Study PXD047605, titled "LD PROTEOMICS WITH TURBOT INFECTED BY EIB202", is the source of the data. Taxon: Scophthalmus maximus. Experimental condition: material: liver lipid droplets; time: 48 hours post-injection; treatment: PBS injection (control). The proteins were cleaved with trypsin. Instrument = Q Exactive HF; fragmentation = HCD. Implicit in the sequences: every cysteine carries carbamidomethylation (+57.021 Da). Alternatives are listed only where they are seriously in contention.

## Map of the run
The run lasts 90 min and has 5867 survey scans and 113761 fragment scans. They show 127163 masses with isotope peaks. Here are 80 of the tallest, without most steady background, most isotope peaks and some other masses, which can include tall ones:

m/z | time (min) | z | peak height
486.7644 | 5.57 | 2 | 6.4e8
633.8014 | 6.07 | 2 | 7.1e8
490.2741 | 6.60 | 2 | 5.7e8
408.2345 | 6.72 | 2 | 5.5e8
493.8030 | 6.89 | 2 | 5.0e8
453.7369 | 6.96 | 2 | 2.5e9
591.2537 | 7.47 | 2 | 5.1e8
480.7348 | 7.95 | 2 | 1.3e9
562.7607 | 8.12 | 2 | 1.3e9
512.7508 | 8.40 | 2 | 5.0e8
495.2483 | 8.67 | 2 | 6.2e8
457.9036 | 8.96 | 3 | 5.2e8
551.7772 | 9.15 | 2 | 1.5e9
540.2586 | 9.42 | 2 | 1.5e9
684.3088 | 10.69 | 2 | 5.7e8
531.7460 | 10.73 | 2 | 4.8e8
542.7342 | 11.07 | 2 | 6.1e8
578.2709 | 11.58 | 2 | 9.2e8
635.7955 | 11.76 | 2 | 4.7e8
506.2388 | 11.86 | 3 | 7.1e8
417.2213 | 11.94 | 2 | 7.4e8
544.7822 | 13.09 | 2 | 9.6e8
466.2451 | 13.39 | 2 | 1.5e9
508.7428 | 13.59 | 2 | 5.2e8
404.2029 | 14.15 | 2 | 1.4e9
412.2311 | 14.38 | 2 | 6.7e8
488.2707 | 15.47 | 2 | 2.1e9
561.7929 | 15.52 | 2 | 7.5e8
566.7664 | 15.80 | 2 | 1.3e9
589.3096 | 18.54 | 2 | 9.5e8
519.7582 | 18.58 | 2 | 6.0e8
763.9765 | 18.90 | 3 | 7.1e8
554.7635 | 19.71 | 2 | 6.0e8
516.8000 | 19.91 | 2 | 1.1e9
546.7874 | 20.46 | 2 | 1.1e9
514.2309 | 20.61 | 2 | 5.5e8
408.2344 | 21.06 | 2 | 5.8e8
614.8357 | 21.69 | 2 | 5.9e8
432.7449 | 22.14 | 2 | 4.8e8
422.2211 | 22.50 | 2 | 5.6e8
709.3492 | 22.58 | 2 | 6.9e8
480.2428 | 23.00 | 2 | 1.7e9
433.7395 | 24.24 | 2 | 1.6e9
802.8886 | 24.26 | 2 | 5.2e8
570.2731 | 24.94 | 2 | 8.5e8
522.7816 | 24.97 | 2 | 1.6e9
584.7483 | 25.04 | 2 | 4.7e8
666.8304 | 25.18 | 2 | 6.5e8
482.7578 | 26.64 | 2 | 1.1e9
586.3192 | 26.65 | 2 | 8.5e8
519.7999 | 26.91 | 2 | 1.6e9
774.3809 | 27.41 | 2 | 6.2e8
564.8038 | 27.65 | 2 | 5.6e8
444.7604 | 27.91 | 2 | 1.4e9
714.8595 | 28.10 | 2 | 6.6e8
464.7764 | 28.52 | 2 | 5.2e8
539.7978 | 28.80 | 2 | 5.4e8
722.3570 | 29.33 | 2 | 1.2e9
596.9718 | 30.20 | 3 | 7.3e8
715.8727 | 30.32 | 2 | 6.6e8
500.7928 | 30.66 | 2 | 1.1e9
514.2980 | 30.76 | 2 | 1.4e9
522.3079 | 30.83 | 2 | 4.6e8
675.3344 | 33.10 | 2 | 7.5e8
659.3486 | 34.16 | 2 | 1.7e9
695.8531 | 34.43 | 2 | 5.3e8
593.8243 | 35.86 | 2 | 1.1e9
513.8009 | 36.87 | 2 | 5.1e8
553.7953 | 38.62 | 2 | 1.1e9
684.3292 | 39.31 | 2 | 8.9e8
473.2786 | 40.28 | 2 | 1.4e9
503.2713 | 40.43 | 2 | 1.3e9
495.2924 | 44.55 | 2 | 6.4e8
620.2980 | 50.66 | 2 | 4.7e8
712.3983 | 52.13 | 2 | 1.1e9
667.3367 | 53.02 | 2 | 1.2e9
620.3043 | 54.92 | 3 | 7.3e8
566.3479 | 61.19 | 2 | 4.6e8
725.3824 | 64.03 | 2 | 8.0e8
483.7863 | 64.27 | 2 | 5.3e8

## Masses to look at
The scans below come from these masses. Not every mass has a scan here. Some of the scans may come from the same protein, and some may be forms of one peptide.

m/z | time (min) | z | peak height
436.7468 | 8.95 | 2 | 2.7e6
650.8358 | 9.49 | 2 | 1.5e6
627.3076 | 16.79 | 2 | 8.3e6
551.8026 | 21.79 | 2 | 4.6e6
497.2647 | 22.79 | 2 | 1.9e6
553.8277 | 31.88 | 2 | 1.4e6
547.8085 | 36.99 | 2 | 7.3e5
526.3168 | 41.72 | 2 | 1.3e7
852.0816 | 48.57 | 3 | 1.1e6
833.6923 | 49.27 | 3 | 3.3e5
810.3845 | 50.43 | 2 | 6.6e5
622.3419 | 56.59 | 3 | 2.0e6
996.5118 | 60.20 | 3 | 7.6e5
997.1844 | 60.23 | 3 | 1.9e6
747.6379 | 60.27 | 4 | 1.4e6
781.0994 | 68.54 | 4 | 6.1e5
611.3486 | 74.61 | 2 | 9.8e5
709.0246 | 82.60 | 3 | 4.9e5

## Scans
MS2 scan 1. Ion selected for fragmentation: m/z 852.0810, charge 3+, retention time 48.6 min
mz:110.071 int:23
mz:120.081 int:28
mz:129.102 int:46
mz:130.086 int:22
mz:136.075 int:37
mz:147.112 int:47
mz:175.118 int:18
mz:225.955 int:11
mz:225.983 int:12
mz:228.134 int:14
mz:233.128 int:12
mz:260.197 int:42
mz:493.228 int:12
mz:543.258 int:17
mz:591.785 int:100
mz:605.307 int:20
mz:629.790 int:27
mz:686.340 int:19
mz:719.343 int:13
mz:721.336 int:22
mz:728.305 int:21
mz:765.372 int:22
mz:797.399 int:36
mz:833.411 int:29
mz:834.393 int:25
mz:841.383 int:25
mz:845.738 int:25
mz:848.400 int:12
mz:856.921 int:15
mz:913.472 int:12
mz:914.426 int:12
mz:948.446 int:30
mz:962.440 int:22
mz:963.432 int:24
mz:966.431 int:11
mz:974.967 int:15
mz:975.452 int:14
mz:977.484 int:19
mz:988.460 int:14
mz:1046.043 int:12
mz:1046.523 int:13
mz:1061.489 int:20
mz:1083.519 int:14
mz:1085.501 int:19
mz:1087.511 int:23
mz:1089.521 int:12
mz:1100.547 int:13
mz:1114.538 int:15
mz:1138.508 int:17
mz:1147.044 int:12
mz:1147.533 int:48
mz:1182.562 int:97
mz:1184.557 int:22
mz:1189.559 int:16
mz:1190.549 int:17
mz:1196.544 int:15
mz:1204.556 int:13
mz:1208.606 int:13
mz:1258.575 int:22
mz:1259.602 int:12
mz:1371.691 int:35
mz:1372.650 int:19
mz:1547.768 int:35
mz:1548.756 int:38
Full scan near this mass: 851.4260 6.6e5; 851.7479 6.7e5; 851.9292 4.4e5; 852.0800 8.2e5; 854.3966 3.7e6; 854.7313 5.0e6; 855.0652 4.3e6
Peptide: YPDSHQLFVGNLPHDIDESELK at M+1
Confidence: 0.99
Source protein: Ras GTPase-activating protein-binding protein 2 (F2P81_010165, A0A6A4T243)
Fragment annotation: 147.11 (y1), 260.20 (y2), 605.31 (y5), 833.41 (y7), 948.45 (y8), 1085.50 (y9), 543.26 (y9^2), 1182.56 (y10), 591.79 (y10^2), 856.92 (y15^2), 913.47 (y16^2), 977.48 (y17^2), 1046.04 (y18^2), 1147.04 (y20^2), 728.31 (b6), 841.38 (b7), 988.46 (b8), 1087.51 (b9), 1258.58 (b11), 629.79 (b11^2), 1371.69 (b12), 686.34 (b12^2), 974.97 (b17^2), 1147.53 (b20^2), 129.10 (y1-H2O), 130.09 (y1-NH3), 1547.77 (y14-H2O), 1548.76 (y14-NH3), 848.40 (y15-NH3^2), 966.43 (b17-NH3^2), 1138.51 (b20-H2O^2), 233.13 (a2), 845.74 (precursor-H2O^3), 228.13 (internal NL), 110.07 (imm(H)), 120.08 (imm(F)), 136.08 (imm(Y))

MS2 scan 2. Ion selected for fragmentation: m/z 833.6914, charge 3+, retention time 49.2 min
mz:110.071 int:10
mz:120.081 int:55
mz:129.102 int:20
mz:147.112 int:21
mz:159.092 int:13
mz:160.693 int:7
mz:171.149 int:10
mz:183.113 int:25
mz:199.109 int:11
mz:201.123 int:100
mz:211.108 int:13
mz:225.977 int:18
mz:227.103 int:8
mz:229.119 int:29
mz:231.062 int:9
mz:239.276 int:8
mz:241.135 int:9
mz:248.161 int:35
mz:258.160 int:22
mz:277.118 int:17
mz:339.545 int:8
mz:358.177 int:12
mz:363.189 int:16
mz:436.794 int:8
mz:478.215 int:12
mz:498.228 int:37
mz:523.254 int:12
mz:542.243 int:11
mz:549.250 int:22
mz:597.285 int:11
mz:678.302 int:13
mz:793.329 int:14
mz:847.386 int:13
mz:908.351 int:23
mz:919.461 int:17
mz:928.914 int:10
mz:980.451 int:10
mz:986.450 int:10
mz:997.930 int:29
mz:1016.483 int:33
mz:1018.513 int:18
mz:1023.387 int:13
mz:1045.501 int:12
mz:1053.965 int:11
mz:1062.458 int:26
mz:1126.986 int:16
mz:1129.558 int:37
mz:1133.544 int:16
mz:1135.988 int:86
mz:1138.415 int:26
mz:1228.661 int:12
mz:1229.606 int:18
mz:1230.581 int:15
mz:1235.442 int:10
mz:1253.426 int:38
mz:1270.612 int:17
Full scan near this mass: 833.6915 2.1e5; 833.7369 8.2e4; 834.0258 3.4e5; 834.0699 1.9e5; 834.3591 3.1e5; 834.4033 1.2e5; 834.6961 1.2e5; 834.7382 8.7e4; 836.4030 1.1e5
Peptide: EVFEFRPELVDDDDDEADDTK
Confidence: 0.99
Source protein: Zinc finger CCCH domain-containing protein 15 (ZC3H15, A0A8D2ZIU4)
Fragment annotation: 147.11 (y1), 248.16 (y2), 363.19 (y3), 478.22 (y4), 549.25 (y5), 678.30 (y6), 793.33 (y7), 908.35 (y8), 1023.39 (y9), 1138.42 (y10), 1253.43 (y11), 997.93 (y17^2), 1062.46 (y18^2), 1135.99 (y19^2), 229.12 (b2), 129.10 (y1-H2O), 1235.44 (y11-H2O), 1126.99 (y19-H2O^2), 211.11 (b2-H2O), 358.18 (b3-H2O), 1016.48 (b8-H2O), 1129.56 (b9-H2O), 1228.66 (b10-H2O), 1229.61 (b10-NH3), 201.12 (a2), 199.11 (internal PE-CO), 227.10 (internal PE), 231.06 (internal DD), 277.12 (internal FE), 523.25 (internal VFEF), 120.08 (imm(F))

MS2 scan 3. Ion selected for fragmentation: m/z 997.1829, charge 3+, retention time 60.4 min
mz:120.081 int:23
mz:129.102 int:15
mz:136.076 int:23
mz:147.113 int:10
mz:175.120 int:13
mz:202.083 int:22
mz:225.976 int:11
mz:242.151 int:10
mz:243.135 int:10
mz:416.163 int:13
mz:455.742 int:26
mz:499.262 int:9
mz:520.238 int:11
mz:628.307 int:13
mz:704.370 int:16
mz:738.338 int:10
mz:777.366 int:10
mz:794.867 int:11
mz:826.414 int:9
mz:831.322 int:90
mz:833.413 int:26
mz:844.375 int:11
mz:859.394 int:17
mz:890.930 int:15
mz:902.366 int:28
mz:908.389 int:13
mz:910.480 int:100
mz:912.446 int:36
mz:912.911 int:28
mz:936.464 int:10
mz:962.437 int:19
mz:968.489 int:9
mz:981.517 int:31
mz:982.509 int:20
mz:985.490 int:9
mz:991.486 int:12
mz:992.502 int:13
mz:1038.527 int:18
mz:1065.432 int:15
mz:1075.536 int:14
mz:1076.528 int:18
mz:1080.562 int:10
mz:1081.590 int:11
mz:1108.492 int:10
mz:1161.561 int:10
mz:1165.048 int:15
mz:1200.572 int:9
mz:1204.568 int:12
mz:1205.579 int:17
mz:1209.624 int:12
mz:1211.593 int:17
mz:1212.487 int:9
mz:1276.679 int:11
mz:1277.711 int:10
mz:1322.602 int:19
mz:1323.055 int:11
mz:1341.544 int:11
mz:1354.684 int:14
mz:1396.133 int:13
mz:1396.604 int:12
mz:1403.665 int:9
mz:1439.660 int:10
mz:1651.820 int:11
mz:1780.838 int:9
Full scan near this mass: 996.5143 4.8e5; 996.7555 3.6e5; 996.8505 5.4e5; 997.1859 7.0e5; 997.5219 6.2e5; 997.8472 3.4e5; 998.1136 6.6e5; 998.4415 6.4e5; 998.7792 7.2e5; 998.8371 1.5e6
Peptide: AAVAWEPNKPLVMEEIEVAPPQANEVR at M+2
Confidence: 0.70
Alternatives: AAVAWEPN[+0.9840]KPLVMEEIEVAPPQANEVR at M+1 (0.20)
The 1 Da shift has two readings: isotope or deamidation.
Source protein: S-(hydroxymethyl)glutathione dehydrogenase (SMAX5B_003413, A0A2U9CJW7)
Fragment annotation, assuming the first: 175.12 (y1), 910.48 (y8), 455.74 (y8^2), 981.52 (y9), 1080.56 (y10), 1209.62 (y11), 242.15 (b3), 499.26 (b5), 628.31 (b6), 704.37 (b13^2), 833.41 (b15^2)

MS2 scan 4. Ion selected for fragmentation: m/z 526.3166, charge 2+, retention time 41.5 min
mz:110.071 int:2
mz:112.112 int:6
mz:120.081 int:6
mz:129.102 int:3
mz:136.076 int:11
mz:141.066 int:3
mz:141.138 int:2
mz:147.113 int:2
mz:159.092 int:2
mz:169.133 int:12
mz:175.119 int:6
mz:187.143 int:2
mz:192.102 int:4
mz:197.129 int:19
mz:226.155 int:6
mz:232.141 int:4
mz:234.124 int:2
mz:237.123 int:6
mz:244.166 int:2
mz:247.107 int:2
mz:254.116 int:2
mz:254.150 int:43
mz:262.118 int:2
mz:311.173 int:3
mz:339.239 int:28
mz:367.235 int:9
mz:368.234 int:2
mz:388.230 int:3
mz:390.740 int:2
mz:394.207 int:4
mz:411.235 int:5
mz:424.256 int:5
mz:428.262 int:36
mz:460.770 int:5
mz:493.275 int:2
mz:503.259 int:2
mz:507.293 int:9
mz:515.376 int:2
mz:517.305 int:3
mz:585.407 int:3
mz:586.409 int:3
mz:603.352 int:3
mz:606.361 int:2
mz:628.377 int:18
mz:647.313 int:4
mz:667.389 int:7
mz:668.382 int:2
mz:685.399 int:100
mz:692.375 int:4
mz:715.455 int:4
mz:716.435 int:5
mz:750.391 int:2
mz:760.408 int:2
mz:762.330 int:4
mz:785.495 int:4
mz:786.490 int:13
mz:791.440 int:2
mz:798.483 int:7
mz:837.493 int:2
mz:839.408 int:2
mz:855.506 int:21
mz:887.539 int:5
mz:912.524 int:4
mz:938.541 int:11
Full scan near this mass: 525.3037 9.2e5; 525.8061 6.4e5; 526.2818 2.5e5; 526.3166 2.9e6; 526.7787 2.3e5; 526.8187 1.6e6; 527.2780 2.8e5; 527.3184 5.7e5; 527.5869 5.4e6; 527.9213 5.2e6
Peptide: unknown

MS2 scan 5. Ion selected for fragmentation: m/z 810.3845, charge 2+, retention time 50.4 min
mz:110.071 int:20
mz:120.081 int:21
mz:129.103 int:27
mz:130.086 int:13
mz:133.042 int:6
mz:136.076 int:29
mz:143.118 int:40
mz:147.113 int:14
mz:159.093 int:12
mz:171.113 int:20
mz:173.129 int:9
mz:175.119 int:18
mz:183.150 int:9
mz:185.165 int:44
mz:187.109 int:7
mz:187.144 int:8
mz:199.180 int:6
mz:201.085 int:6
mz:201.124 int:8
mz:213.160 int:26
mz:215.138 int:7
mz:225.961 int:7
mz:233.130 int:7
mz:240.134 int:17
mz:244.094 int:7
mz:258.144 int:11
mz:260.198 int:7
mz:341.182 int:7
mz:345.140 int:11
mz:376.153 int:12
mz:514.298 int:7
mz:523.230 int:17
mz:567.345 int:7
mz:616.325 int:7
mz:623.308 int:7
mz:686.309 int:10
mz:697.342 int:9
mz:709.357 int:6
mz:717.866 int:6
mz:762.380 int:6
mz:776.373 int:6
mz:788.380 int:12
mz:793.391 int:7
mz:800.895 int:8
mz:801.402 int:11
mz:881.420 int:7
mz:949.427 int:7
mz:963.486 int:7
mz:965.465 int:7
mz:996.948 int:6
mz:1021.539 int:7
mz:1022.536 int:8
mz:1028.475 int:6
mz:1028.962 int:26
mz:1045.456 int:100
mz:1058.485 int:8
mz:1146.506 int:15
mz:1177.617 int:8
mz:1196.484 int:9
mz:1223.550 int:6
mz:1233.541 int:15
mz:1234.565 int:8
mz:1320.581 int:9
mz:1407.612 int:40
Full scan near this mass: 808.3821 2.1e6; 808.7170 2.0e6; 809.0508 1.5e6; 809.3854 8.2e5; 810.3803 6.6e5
Peptide: IVSSSTPCGDFFFR
Confidence: 0.90
Source protein: Trafficking protein particle complex subunit 8 (F2P81_025315, A0A6A4RTB1)
Fragment annotation: 175.12 (y1), 616.33 (y4), 788.38 (y6), 1045.46 (y8), 523.23 (y8^2), 1146.51 (y9), 1233.54 (y10), 1320.58 (y11), 1407.61 (y12), 213.16 (b2), 185.17 (a2), 120.08 (imm(F)), 133.04 (imm(C(cam)))

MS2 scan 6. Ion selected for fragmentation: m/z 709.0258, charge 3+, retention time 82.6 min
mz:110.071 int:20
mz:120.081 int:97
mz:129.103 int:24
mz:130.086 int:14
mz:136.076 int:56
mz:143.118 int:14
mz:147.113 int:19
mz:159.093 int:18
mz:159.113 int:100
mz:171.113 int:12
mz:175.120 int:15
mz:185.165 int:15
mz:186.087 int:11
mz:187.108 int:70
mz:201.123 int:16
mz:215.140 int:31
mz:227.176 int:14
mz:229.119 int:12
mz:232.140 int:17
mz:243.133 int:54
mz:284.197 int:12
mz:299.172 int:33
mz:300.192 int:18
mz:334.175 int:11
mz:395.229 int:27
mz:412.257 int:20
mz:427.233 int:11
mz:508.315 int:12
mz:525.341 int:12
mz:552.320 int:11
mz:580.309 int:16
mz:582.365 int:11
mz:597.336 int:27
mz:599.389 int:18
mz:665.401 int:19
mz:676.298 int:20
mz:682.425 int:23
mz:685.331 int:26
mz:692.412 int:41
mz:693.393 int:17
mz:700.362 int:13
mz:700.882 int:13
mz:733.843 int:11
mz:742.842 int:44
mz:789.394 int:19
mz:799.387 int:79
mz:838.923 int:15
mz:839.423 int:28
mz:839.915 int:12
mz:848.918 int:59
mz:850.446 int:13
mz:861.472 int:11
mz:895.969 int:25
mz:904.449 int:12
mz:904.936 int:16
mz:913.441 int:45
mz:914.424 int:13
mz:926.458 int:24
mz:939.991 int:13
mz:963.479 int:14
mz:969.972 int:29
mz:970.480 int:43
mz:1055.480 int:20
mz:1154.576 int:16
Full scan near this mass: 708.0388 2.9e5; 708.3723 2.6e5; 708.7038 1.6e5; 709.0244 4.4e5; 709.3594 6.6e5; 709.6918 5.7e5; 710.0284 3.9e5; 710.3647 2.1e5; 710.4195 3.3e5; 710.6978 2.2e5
Peptide: SVLEVLDNTVEHLWEEGR
Confidence: 0.99
Source protein: Syntaxin-18 (F2P81_012930, A0A6A4SYT1)
Fragment annotation: 175.12 (y1), 232.14 (y2), 676.30 (y5), 789.39 (y6), 926.46 (y7), 1055.48 (y8), 1154.58 (y9), 685.33 (y11^2), 742.84 (y12^2), 799.39 (y13^2), 848.92 (y14^2), 913.44 (y15^2), 969.97 (y16^2), 187.11 (b2), 300.19 (b3), 733.84 (y12-H2O^2), 839.92 (y14-H2O^2), 904.94 (y15-NH3^2), 159.11 (a2), 201.12 (internal TV), 215.14 (internal LE-CO), 229.12 (internal EV), 243.13 (internal LE), 110.07 (imm(H)), 159.09 (imm(W)), 970.48 (y16^2+i)

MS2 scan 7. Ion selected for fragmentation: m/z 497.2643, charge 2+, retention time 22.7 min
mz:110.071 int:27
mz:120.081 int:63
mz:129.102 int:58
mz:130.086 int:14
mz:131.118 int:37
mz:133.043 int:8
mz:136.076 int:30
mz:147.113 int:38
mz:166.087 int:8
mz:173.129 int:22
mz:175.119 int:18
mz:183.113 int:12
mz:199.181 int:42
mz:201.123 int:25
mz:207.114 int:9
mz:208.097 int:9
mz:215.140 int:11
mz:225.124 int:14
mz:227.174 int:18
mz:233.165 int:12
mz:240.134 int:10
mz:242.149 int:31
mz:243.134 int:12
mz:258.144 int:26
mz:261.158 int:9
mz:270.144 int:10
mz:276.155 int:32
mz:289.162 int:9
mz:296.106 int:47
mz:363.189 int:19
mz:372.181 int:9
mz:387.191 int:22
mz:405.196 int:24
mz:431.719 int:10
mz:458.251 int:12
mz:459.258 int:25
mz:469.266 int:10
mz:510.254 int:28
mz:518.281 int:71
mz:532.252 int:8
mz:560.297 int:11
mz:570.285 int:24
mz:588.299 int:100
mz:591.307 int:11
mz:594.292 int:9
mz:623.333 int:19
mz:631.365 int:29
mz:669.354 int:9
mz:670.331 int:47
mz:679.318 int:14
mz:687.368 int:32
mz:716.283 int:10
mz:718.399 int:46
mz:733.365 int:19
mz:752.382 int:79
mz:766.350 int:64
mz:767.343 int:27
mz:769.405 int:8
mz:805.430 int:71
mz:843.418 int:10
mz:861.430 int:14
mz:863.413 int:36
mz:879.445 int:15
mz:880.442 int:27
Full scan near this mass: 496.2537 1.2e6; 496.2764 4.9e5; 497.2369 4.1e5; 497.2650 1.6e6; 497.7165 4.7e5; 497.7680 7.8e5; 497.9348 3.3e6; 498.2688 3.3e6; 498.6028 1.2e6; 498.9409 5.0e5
Peptide: LQEIFSEK
Confidence: 0.99
Source protein: Syntaxin-18 (F2P81_012930, A0A6A4SYT1)
Fragment annotation: 147.11 (y1), 276.16 (y2), 363.19 (y3), 510.25 (y4), 623.33 (y5), 752.38 (y6), 880.44 (y7), 242.15 (b2), 129.10 (y1-H2O), 130.09 (y1-NH3), 258.14 (y2-H2O), 863.41 (y7-NH3), 431.72 (y7-H2O^2), 225.12 (b2-NH3), 120.08 (imm(F))

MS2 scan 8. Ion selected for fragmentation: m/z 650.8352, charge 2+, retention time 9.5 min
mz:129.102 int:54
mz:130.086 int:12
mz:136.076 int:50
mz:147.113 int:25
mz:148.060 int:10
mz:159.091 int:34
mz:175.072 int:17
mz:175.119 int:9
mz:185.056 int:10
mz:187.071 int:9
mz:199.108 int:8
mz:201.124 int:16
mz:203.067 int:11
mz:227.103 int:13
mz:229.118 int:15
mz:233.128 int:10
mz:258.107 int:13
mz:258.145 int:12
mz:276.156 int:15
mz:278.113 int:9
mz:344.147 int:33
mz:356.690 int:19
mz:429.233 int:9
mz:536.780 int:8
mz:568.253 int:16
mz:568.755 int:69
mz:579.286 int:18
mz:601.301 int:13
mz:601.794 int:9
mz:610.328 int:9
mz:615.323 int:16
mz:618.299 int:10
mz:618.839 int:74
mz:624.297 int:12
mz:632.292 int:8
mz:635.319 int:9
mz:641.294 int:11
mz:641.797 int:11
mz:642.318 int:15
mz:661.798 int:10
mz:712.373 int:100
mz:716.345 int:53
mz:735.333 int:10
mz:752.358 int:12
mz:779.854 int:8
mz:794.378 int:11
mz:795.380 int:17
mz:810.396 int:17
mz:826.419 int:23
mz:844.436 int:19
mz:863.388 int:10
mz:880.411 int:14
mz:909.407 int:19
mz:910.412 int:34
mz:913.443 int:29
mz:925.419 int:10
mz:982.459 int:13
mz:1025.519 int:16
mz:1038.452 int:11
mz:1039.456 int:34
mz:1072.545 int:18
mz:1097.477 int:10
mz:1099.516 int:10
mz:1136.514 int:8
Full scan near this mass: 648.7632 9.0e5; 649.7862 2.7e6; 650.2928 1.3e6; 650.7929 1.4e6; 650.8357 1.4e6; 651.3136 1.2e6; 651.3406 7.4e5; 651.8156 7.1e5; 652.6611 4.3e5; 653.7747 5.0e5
Peptide: VEDIKPEVDEK
Confidence: 0.99
Source protein: Ras GTPase-activating protein-binding protein 2 (F2P81_010165, A0A6A4T243)
Fragment annotation: 147.11 (y1), 276.16 (y2), 716.35 (y6), 844.44 (y7), 1072.55 (y9), 536.78 (y9^2), 601.30 (y10^2), 229.12 (b2), 344.15 (b3), 1025.52 (b9), 129.10 (y1-H2O), 130.09 (y1-NH3), 258.15 (y2-H2O), 201.12 (a2), 642.32 (precursor-NH3^2)
Likely also present: YPEDGSAPYGSR, 2+, precursor 649.79. Ions: 175.12 (y1), 579.29 (y5), 794.38 (y8), 909.41 (y9), 1038.45 (y10)

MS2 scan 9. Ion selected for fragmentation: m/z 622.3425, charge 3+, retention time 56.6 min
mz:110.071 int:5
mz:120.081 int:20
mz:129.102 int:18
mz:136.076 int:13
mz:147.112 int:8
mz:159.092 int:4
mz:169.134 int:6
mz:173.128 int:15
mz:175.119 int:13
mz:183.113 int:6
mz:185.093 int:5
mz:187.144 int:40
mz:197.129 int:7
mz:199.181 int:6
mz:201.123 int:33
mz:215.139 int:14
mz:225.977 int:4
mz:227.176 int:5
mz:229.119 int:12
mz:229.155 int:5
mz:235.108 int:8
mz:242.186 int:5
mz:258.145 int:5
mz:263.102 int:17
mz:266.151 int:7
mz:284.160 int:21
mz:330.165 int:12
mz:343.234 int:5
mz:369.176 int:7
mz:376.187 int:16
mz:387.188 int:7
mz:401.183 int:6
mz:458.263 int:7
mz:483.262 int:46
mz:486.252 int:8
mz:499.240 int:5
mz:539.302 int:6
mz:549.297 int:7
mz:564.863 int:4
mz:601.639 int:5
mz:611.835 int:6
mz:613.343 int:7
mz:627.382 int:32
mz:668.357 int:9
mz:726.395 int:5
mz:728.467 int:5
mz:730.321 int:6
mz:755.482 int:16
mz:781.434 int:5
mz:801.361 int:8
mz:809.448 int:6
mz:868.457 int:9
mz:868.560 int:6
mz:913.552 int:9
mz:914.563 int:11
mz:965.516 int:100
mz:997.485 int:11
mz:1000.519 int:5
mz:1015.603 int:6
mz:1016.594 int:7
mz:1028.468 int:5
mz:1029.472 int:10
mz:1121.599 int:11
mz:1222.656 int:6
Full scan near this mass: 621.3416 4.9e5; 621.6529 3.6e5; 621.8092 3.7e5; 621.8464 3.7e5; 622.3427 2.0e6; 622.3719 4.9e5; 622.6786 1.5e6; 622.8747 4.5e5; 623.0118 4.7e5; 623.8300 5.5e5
Peptide: LSTIDLTGVPSLENLHR
Confidence: 0.99
Source protein: Phosphatidylglycerophosphatase and protein-tyrosine phosphatase 1 (F2P81_004077, A0A6A4TG52)
Fragment annotation: 175.12 (y1), 539.30 (y4), 668.36 (y5), 781.43 (y6), 868.46 (y7), 965.52 (y8), 483.26 (y8^2), 1121.60 (y10), 1222.66 (y11), 611.84 (y11^2), 201.12 (b2), 183.11 (b2-H2O), 284.16 (b3-H2O), 726.40 (b7-H2O), 173.13 (a2), 169.13 (internal VP-CO), 185.09 (internal PS), 187.14 (internal TI-CO), 197.13 (internal VP), 215.14 (internal TI), 229.12 (internal ID), 258.15 (internal TGV), 330.17 (internal TID), 387.19 (internal DLTG), 110.07 (imm(H))
Likely also present: DFLLKPELLR, 2+, precursor 622.38. Ions: 263.10 (b2), 376.19 (b3), 627.38 (y5), 755.48 (y6), 868.56 (y7)

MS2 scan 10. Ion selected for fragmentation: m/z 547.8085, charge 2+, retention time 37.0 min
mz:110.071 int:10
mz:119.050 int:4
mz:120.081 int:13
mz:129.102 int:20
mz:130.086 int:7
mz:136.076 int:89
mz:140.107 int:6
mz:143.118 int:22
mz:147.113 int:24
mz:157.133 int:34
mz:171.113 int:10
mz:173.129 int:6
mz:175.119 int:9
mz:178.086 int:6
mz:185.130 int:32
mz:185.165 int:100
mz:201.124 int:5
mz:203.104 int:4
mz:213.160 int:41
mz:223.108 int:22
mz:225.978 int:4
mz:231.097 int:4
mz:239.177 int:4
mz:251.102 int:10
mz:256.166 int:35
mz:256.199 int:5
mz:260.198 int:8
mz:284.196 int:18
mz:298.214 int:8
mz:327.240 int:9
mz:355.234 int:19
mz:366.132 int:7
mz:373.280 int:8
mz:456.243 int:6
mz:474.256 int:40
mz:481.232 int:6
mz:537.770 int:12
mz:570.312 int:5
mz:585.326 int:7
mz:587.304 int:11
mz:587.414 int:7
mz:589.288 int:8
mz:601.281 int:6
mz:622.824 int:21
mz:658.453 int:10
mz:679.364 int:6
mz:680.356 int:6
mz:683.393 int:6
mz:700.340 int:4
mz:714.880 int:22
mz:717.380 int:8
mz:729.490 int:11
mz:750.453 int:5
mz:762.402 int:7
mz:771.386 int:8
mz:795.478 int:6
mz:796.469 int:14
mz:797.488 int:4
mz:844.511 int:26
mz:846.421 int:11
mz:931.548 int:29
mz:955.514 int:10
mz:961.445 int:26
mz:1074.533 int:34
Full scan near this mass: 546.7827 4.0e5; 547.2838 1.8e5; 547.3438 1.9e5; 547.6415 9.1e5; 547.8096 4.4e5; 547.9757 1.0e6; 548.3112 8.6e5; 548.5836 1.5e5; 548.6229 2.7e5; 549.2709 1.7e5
Peptide: YSDAATLLIK
Confidence: 0.99
Source protein: Trafficking protein particle complex subunit 8 (F2P81_025315, A0A6A4RTB1)
Fragment annotation: 147.11 (y1), 260.20 (y2), 373.28 (y3), 587.41 (y5), 658.45 (y6), 729.49 (y7), 844.51 (y8), 931.55 (y9), 251.10 (b2), 366.13 (b3), 129.10 (y1-H2O), 130.09 (y1-NH3), 223.11 (a2), 136.08 (imm(Y))
Likely also present: LVAIAVIDEKDPTEK, 3+, precursor 547.64. Ions: 213.16 (b2), 284.20 (b3), 474.26 (y4), 589.29 (y5), 717.38 (y6), 846.42 (y7), 961.45 (y8), 1074.53 (y9)

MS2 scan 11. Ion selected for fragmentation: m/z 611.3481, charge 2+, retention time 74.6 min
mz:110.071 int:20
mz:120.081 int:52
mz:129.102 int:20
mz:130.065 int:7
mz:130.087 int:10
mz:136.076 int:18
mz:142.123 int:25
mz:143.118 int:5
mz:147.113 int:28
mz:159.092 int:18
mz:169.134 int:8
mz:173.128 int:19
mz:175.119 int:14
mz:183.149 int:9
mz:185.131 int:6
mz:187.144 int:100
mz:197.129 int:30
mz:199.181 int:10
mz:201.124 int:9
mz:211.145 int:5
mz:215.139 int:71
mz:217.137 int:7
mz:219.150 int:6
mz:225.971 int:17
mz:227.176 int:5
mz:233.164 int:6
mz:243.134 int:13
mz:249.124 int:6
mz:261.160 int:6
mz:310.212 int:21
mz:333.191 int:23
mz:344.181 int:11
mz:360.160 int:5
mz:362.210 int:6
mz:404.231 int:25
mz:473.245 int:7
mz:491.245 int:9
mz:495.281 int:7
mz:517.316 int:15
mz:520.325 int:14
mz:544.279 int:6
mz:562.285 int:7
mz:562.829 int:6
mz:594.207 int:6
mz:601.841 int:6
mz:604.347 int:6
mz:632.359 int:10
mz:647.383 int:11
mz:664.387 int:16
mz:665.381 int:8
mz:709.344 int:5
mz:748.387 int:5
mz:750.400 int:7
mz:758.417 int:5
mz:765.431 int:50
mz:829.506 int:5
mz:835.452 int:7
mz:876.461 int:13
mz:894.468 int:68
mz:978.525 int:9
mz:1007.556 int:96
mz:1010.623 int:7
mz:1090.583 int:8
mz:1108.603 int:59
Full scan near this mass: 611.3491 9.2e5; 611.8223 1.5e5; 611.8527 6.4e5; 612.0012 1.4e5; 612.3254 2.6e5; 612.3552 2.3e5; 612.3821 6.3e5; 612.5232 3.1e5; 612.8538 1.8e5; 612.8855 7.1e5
Peptide: ITLETFLAWK
Confidence: 0.99
Source protein: Zinc finger CCCH domain-containing protein 15 (ZC3H15, A0A8D2ZIU4)
Fragment annotation: 147.11 (y1), 333.19 (y2), 404.23 (y3), 517.32 (y4), 664.39 (y5), 765.43 (y6), 894.47 (y7), 1007.56 (y8), 1108.60 (y9), 215.14 (b2), 129.10 (y1-H2O), 130.09 (y1-NH3), 876.46 (y7-H2O), 495.28 (y8-H2O^2), 1090.58 (y9-H2O), 197.13 (b2-H2O), 310.21 (b3-H2O), 187.14 (a2), 233.16 (internal FL-CO), 243.13 (internal LE), 249.12 (internal TF), 261.16 (internal FL), 344.18 (internal TLE), 362.21 (internal TFL), 120.08 (imm(F)), 159.09 (imm(W))

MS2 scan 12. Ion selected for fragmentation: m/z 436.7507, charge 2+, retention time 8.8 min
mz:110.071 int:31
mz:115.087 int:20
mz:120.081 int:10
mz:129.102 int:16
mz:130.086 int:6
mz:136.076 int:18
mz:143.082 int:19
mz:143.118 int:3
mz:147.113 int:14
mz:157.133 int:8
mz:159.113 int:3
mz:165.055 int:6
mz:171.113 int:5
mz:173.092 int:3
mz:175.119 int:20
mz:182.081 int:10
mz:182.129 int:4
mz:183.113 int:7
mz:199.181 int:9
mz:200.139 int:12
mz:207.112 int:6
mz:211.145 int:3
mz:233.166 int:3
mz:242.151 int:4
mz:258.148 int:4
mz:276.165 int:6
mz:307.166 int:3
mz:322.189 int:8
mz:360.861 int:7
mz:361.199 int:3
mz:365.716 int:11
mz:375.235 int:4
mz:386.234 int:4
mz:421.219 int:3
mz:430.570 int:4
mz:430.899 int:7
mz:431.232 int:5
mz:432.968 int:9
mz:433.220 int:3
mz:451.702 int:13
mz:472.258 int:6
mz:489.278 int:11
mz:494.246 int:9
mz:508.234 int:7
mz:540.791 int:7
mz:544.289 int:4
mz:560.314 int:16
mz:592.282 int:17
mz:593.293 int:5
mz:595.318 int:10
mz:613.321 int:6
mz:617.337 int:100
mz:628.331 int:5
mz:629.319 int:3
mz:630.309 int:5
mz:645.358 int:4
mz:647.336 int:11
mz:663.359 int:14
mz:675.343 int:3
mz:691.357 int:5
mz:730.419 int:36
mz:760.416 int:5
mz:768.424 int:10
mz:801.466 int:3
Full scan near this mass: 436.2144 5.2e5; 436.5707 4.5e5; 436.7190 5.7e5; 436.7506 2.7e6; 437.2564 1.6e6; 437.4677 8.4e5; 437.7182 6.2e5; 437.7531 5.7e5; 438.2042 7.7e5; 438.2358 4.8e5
Peptide: AALGANVTR
Confidence: 0.99
Source protein: Zinc finger CCCH domain-containing protein 15 (ZC3H15, A0A8D2ZIU4)
Fragment annotation: 175.12 (y1), 276.17 (y2), 375.24 (y3), 489.28 (y4), 560.31 (y5), 617.34 (y6), 730.42 (y7), 365.72 (y7^2), 801.47 (y8), 143.08 (b2), 115.09 (a2), 242.15 (internal ALG)

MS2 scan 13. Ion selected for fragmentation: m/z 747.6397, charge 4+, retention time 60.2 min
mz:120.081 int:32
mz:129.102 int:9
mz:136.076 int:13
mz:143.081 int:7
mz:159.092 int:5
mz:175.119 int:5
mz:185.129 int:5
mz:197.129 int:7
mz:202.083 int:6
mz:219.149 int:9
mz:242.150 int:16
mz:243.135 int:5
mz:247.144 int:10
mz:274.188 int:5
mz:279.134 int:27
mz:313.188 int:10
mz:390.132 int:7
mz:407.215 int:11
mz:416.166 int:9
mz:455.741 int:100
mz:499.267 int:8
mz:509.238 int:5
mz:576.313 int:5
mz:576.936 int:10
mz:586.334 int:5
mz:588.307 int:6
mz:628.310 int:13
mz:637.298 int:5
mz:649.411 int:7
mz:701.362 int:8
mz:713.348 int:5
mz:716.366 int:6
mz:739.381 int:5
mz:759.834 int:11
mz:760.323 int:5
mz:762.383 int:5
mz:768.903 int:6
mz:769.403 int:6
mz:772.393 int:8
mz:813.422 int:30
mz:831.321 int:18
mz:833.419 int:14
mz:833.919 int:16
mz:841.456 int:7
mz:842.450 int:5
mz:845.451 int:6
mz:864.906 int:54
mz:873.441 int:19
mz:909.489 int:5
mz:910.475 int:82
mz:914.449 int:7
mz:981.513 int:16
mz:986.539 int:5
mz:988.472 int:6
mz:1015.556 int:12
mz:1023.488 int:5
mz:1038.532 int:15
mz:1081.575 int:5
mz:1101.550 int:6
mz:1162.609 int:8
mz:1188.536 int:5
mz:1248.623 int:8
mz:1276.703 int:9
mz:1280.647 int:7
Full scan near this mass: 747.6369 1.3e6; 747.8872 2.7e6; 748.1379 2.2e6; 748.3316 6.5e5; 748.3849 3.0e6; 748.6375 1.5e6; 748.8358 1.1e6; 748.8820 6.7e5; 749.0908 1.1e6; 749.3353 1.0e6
Peptide: AAVAWEPNKPLVMEEIEVAPPQANEVR
Confidence: 0.99
Source protein: S-(hydroxymethyl)glutathione dehydrogenase (SMAX5B_003413, A0A2U9CJW7)
Fragment annotation: 175.12 (y1), 274.19 (y2), 588.31 (y5), 716.37 (y6), 813.42 (y7), 407.22 (y7^2), 910.48 (y8), 455.74 (y8^2), 981.51 (y9), 143.08 (b2), 242.15 (b3), 313.19 (b4), 499.27 (b5), 628.31 (b6), 1276.70 (b12), 768.90 (b14^2), 833.42 (b15^2), 243.14 (internal EI), 390.13 (internal MEE), 637.30 (internal PPQANE), 159.09 (imm(W)), 769.40 (b14^2+i), 833.92 (b15^2+i)
Likely also present: VFFDITADGSPIGR, 2+, precursor 747.88. Ions: 247.14 (b2), 509.24 (b4), 586.33 (y6), 701.36 (y7), 772.39 (y8), 873.44 (y9), 1101.55 (y11), 1248.62 (y12)

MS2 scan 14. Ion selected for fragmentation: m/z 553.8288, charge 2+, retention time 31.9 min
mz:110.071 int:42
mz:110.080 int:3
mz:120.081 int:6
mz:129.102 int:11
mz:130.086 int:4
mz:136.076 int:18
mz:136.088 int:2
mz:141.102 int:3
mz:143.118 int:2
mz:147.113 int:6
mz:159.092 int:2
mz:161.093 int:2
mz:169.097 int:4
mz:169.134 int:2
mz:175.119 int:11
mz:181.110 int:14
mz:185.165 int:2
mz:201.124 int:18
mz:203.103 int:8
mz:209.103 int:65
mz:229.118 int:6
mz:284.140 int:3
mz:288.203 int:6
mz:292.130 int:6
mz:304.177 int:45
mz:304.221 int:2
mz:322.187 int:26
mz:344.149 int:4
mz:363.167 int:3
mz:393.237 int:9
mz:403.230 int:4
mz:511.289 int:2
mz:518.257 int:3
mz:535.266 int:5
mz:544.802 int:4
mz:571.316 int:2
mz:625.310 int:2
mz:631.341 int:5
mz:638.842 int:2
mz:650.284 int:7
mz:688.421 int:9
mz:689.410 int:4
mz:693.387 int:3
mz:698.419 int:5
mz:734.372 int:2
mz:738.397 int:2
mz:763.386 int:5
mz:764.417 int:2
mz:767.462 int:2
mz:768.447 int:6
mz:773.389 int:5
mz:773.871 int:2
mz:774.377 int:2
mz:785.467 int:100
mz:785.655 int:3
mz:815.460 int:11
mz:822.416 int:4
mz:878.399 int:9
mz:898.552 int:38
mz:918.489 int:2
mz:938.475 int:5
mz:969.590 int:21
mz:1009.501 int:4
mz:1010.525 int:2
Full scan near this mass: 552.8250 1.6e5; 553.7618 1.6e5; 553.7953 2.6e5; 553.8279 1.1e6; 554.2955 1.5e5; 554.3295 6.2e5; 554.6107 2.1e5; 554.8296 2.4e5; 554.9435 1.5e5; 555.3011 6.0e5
Peptide: HALPPGFVLR
Confidence: 0.99
Source protein: Zinc finger CCCH domain-containing protein 15 (ZC3H15, A0A8D2ZIU4)
Fragment annotation: 175.12 (y1), 288.20 (y2), 688.42 (y6), 785.47 (y7), 393.24 (y7^2), 898.55 (y8), 969.59 (y9), 209.10 (b2), 322.19 (b3), 768.45 (y7-NH3), 304.18 (b3-H2O), 181.11 (a2), 110.07 (imm(H)), 120.08 (imm(F))
Likely also present: YQAILDDLR, 2+, precursor 553.80. Ions: 292.13 (b2), 363.17 (b3), 403.23 (y3), 518.26 (y4), 631.34 (y5), 815.46 (y7)

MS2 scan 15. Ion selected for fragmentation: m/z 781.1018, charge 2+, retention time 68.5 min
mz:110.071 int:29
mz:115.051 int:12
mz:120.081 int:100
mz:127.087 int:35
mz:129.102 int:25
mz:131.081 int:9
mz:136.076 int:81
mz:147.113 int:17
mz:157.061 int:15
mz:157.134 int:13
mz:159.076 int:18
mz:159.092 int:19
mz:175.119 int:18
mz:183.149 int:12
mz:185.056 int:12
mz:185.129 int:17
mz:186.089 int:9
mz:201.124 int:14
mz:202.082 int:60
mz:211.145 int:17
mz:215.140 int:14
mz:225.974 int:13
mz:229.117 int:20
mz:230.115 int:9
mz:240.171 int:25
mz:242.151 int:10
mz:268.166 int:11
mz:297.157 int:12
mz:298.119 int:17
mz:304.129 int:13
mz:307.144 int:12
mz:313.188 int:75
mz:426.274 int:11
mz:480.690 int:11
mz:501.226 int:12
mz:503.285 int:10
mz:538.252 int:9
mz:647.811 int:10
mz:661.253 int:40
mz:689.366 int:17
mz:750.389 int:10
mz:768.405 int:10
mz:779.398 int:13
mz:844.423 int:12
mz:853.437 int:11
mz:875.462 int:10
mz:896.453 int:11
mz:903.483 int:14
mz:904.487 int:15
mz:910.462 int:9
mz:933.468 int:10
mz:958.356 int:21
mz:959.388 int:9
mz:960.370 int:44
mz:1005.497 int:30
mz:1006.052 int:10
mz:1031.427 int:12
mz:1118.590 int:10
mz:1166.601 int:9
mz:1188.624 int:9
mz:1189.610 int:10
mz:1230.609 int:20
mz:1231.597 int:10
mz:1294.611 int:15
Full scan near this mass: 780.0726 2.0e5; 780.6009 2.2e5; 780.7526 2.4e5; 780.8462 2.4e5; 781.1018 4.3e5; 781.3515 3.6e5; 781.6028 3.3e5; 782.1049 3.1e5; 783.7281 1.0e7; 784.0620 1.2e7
Peptide: no peptide assigned

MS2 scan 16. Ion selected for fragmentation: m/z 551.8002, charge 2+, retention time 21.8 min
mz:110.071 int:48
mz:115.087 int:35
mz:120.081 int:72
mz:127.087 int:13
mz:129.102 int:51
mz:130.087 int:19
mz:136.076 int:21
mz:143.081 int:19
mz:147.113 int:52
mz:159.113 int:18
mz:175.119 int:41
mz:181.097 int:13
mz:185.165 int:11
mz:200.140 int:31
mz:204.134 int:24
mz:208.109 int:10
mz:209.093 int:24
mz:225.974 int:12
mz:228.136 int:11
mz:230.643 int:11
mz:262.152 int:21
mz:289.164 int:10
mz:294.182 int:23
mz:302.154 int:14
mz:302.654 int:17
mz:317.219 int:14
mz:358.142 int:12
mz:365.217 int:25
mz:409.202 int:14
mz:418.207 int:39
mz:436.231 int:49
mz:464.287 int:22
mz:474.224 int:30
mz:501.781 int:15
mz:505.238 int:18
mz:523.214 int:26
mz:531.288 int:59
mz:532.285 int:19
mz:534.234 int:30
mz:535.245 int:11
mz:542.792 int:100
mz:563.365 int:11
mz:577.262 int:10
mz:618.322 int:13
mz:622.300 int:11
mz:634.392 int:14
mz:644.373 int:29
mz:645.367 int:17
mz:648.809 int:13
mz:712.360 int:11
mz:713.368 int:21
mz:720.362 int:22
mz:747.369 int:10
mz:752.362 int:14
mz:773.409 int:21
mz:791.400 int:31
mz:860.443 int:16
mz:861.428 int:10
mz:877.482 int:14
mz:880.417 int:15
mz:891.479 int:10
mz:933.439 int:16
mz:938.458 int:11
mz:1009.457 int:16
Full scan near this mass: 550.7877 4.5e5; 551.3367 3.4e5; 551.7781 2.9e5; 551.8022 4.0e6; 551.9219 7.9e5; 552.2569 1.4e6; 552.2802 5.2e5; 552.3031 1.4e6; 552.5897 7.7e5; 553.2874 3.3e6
Peptide: QPENAVVAFK
Confidence: 0.99
Source protein: Trafficking protein particle complex subunit 8 (F2P81_025315, A0A6A4RTB1)
Fragment annotation: 147.11 (y1), 294.18 (y2), 365.22 (y3), 464.29 (y4), 634.39 (y6), 877.48 (y8), 129.10 (y1-H2O), 130.09 (y1-NH3), 860.44 (y8-NH3), 208.11 (b2-H2O), 209.09 (b2-NH3), 523.21 (b5-NH3), 720.36 (b7-H2O), 791.40 (b8-H2O), 542.79 (precursor-H2O^2), 120.08 (imm(F))
Likely also present: AATLHEEQELLNER, 3+, precursor 551.62. Ions: 143.08 (b2), 175.12 (y1), 418.21 (y3), 531.29 (y4), 644.37 (y5), 752.36 (b7), 880.42 (b8), 1009.46 (b9)

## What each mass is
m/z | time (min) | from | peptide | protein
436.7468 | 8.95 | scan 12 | AALGANVTR | ZC3H15
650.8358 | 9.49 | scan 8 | VEDIKPEVDEK | Ras GTPase-activating protein-binding protein 2 (A0A6A4T243)
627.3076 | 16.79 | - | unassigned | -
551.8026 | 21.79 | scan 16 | QPENAVVAFK | Trafficking protein particle complex subunit 8 (A0A6A4RTB1)
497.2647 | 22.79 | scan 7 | LQEIFSEK | Syntaxin-18 (A0A6A4SYT1)
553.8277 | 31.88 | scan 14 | HALPPGFVLR | ZC3H15
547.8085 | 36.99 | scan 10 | YSDAATLLIK | Trafficking protein particle complex subunit 8 (A0A6A4RTB1)
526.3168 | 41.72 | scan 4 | unassigned | -
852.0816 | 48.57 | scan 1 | YPDSHQLFVGNLPHDIDESELK at M+1 | Ras GTPase-activating protein-binding protein 2 (A0A6A4T243)
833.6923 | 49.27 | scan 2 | EVFEFRPELVDDDDDEADDTK | ZC3H15
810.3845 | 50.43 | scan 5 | IVSSSTPCGDFFFR | Trafficking protein particle complex subunit 8 (A0A6A4RTB1)
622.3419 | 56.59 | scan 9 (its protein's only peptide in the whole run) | LSTIDLTGVPSLENLHR | Phosphatidylglycerophosphatase and protein-tyrosine phosphatase 1 (A0A6A4TG52) (rests on one peptide)
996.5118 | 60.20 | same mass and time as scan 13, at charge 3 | AAVAWEPNKPLVMEEIEVAPPQANEVR | S-(hydroxymethyl)glutathione dehydrogenase (A0A2U9CJW7)
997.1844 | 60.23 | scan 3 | AAVAWEPNKPLVMEEIEVAPPQANEVR at M+2 (uncertain) | S-(hydroxymethyl)glutathione dehydrogenase (A0A2U9CJW7)
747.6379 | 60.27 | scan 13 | AAVAWEPNKPLVMEEIEVAPPQANEVR | S-(hydroxymethyl)glutathione dehydrogenase (A0A2U9CJW7)
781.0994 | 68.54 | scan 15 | unassigned | -
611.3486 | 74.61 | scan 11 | ITLETFLAWK | ZC3H15
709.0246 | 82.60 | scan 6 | SVLEVLDNTVEHLWEEGR | Syntaxin-18 (A0A6A4SYT1)

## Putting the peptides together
- Scans 1 and 8: 2 peptides of Ras GTPase-activating protein-binding protein 2 (F2P81_010165, A0A6A4T243). These scans cover residues 246-256 and 388-409 of its 546 residues.
- Scans 2, 11, 12 and 14: 4 peptides of Zinc finger CCCH domain-containing protein 15 (ZC3H15, A0A8D2ZIU4). These scans cover residues 264-273, 297-315 and 349-369 of its 494 residues.
- Scans 5, 10 and 16: 3 peptides of Trafficking protein particle complex subunit 8 (F2P81_025315, A0A6A4RTB1). These scans cover residues 554-563, 651-660 and 1226-1239 of its 1482 residues.
- Scans 6 and 7: 2 peptides of Syntaxin-18 (F2P81_012930, A0A6A4SYT1). These scans cover residues 194-211 and 255-262 of its 386 residues.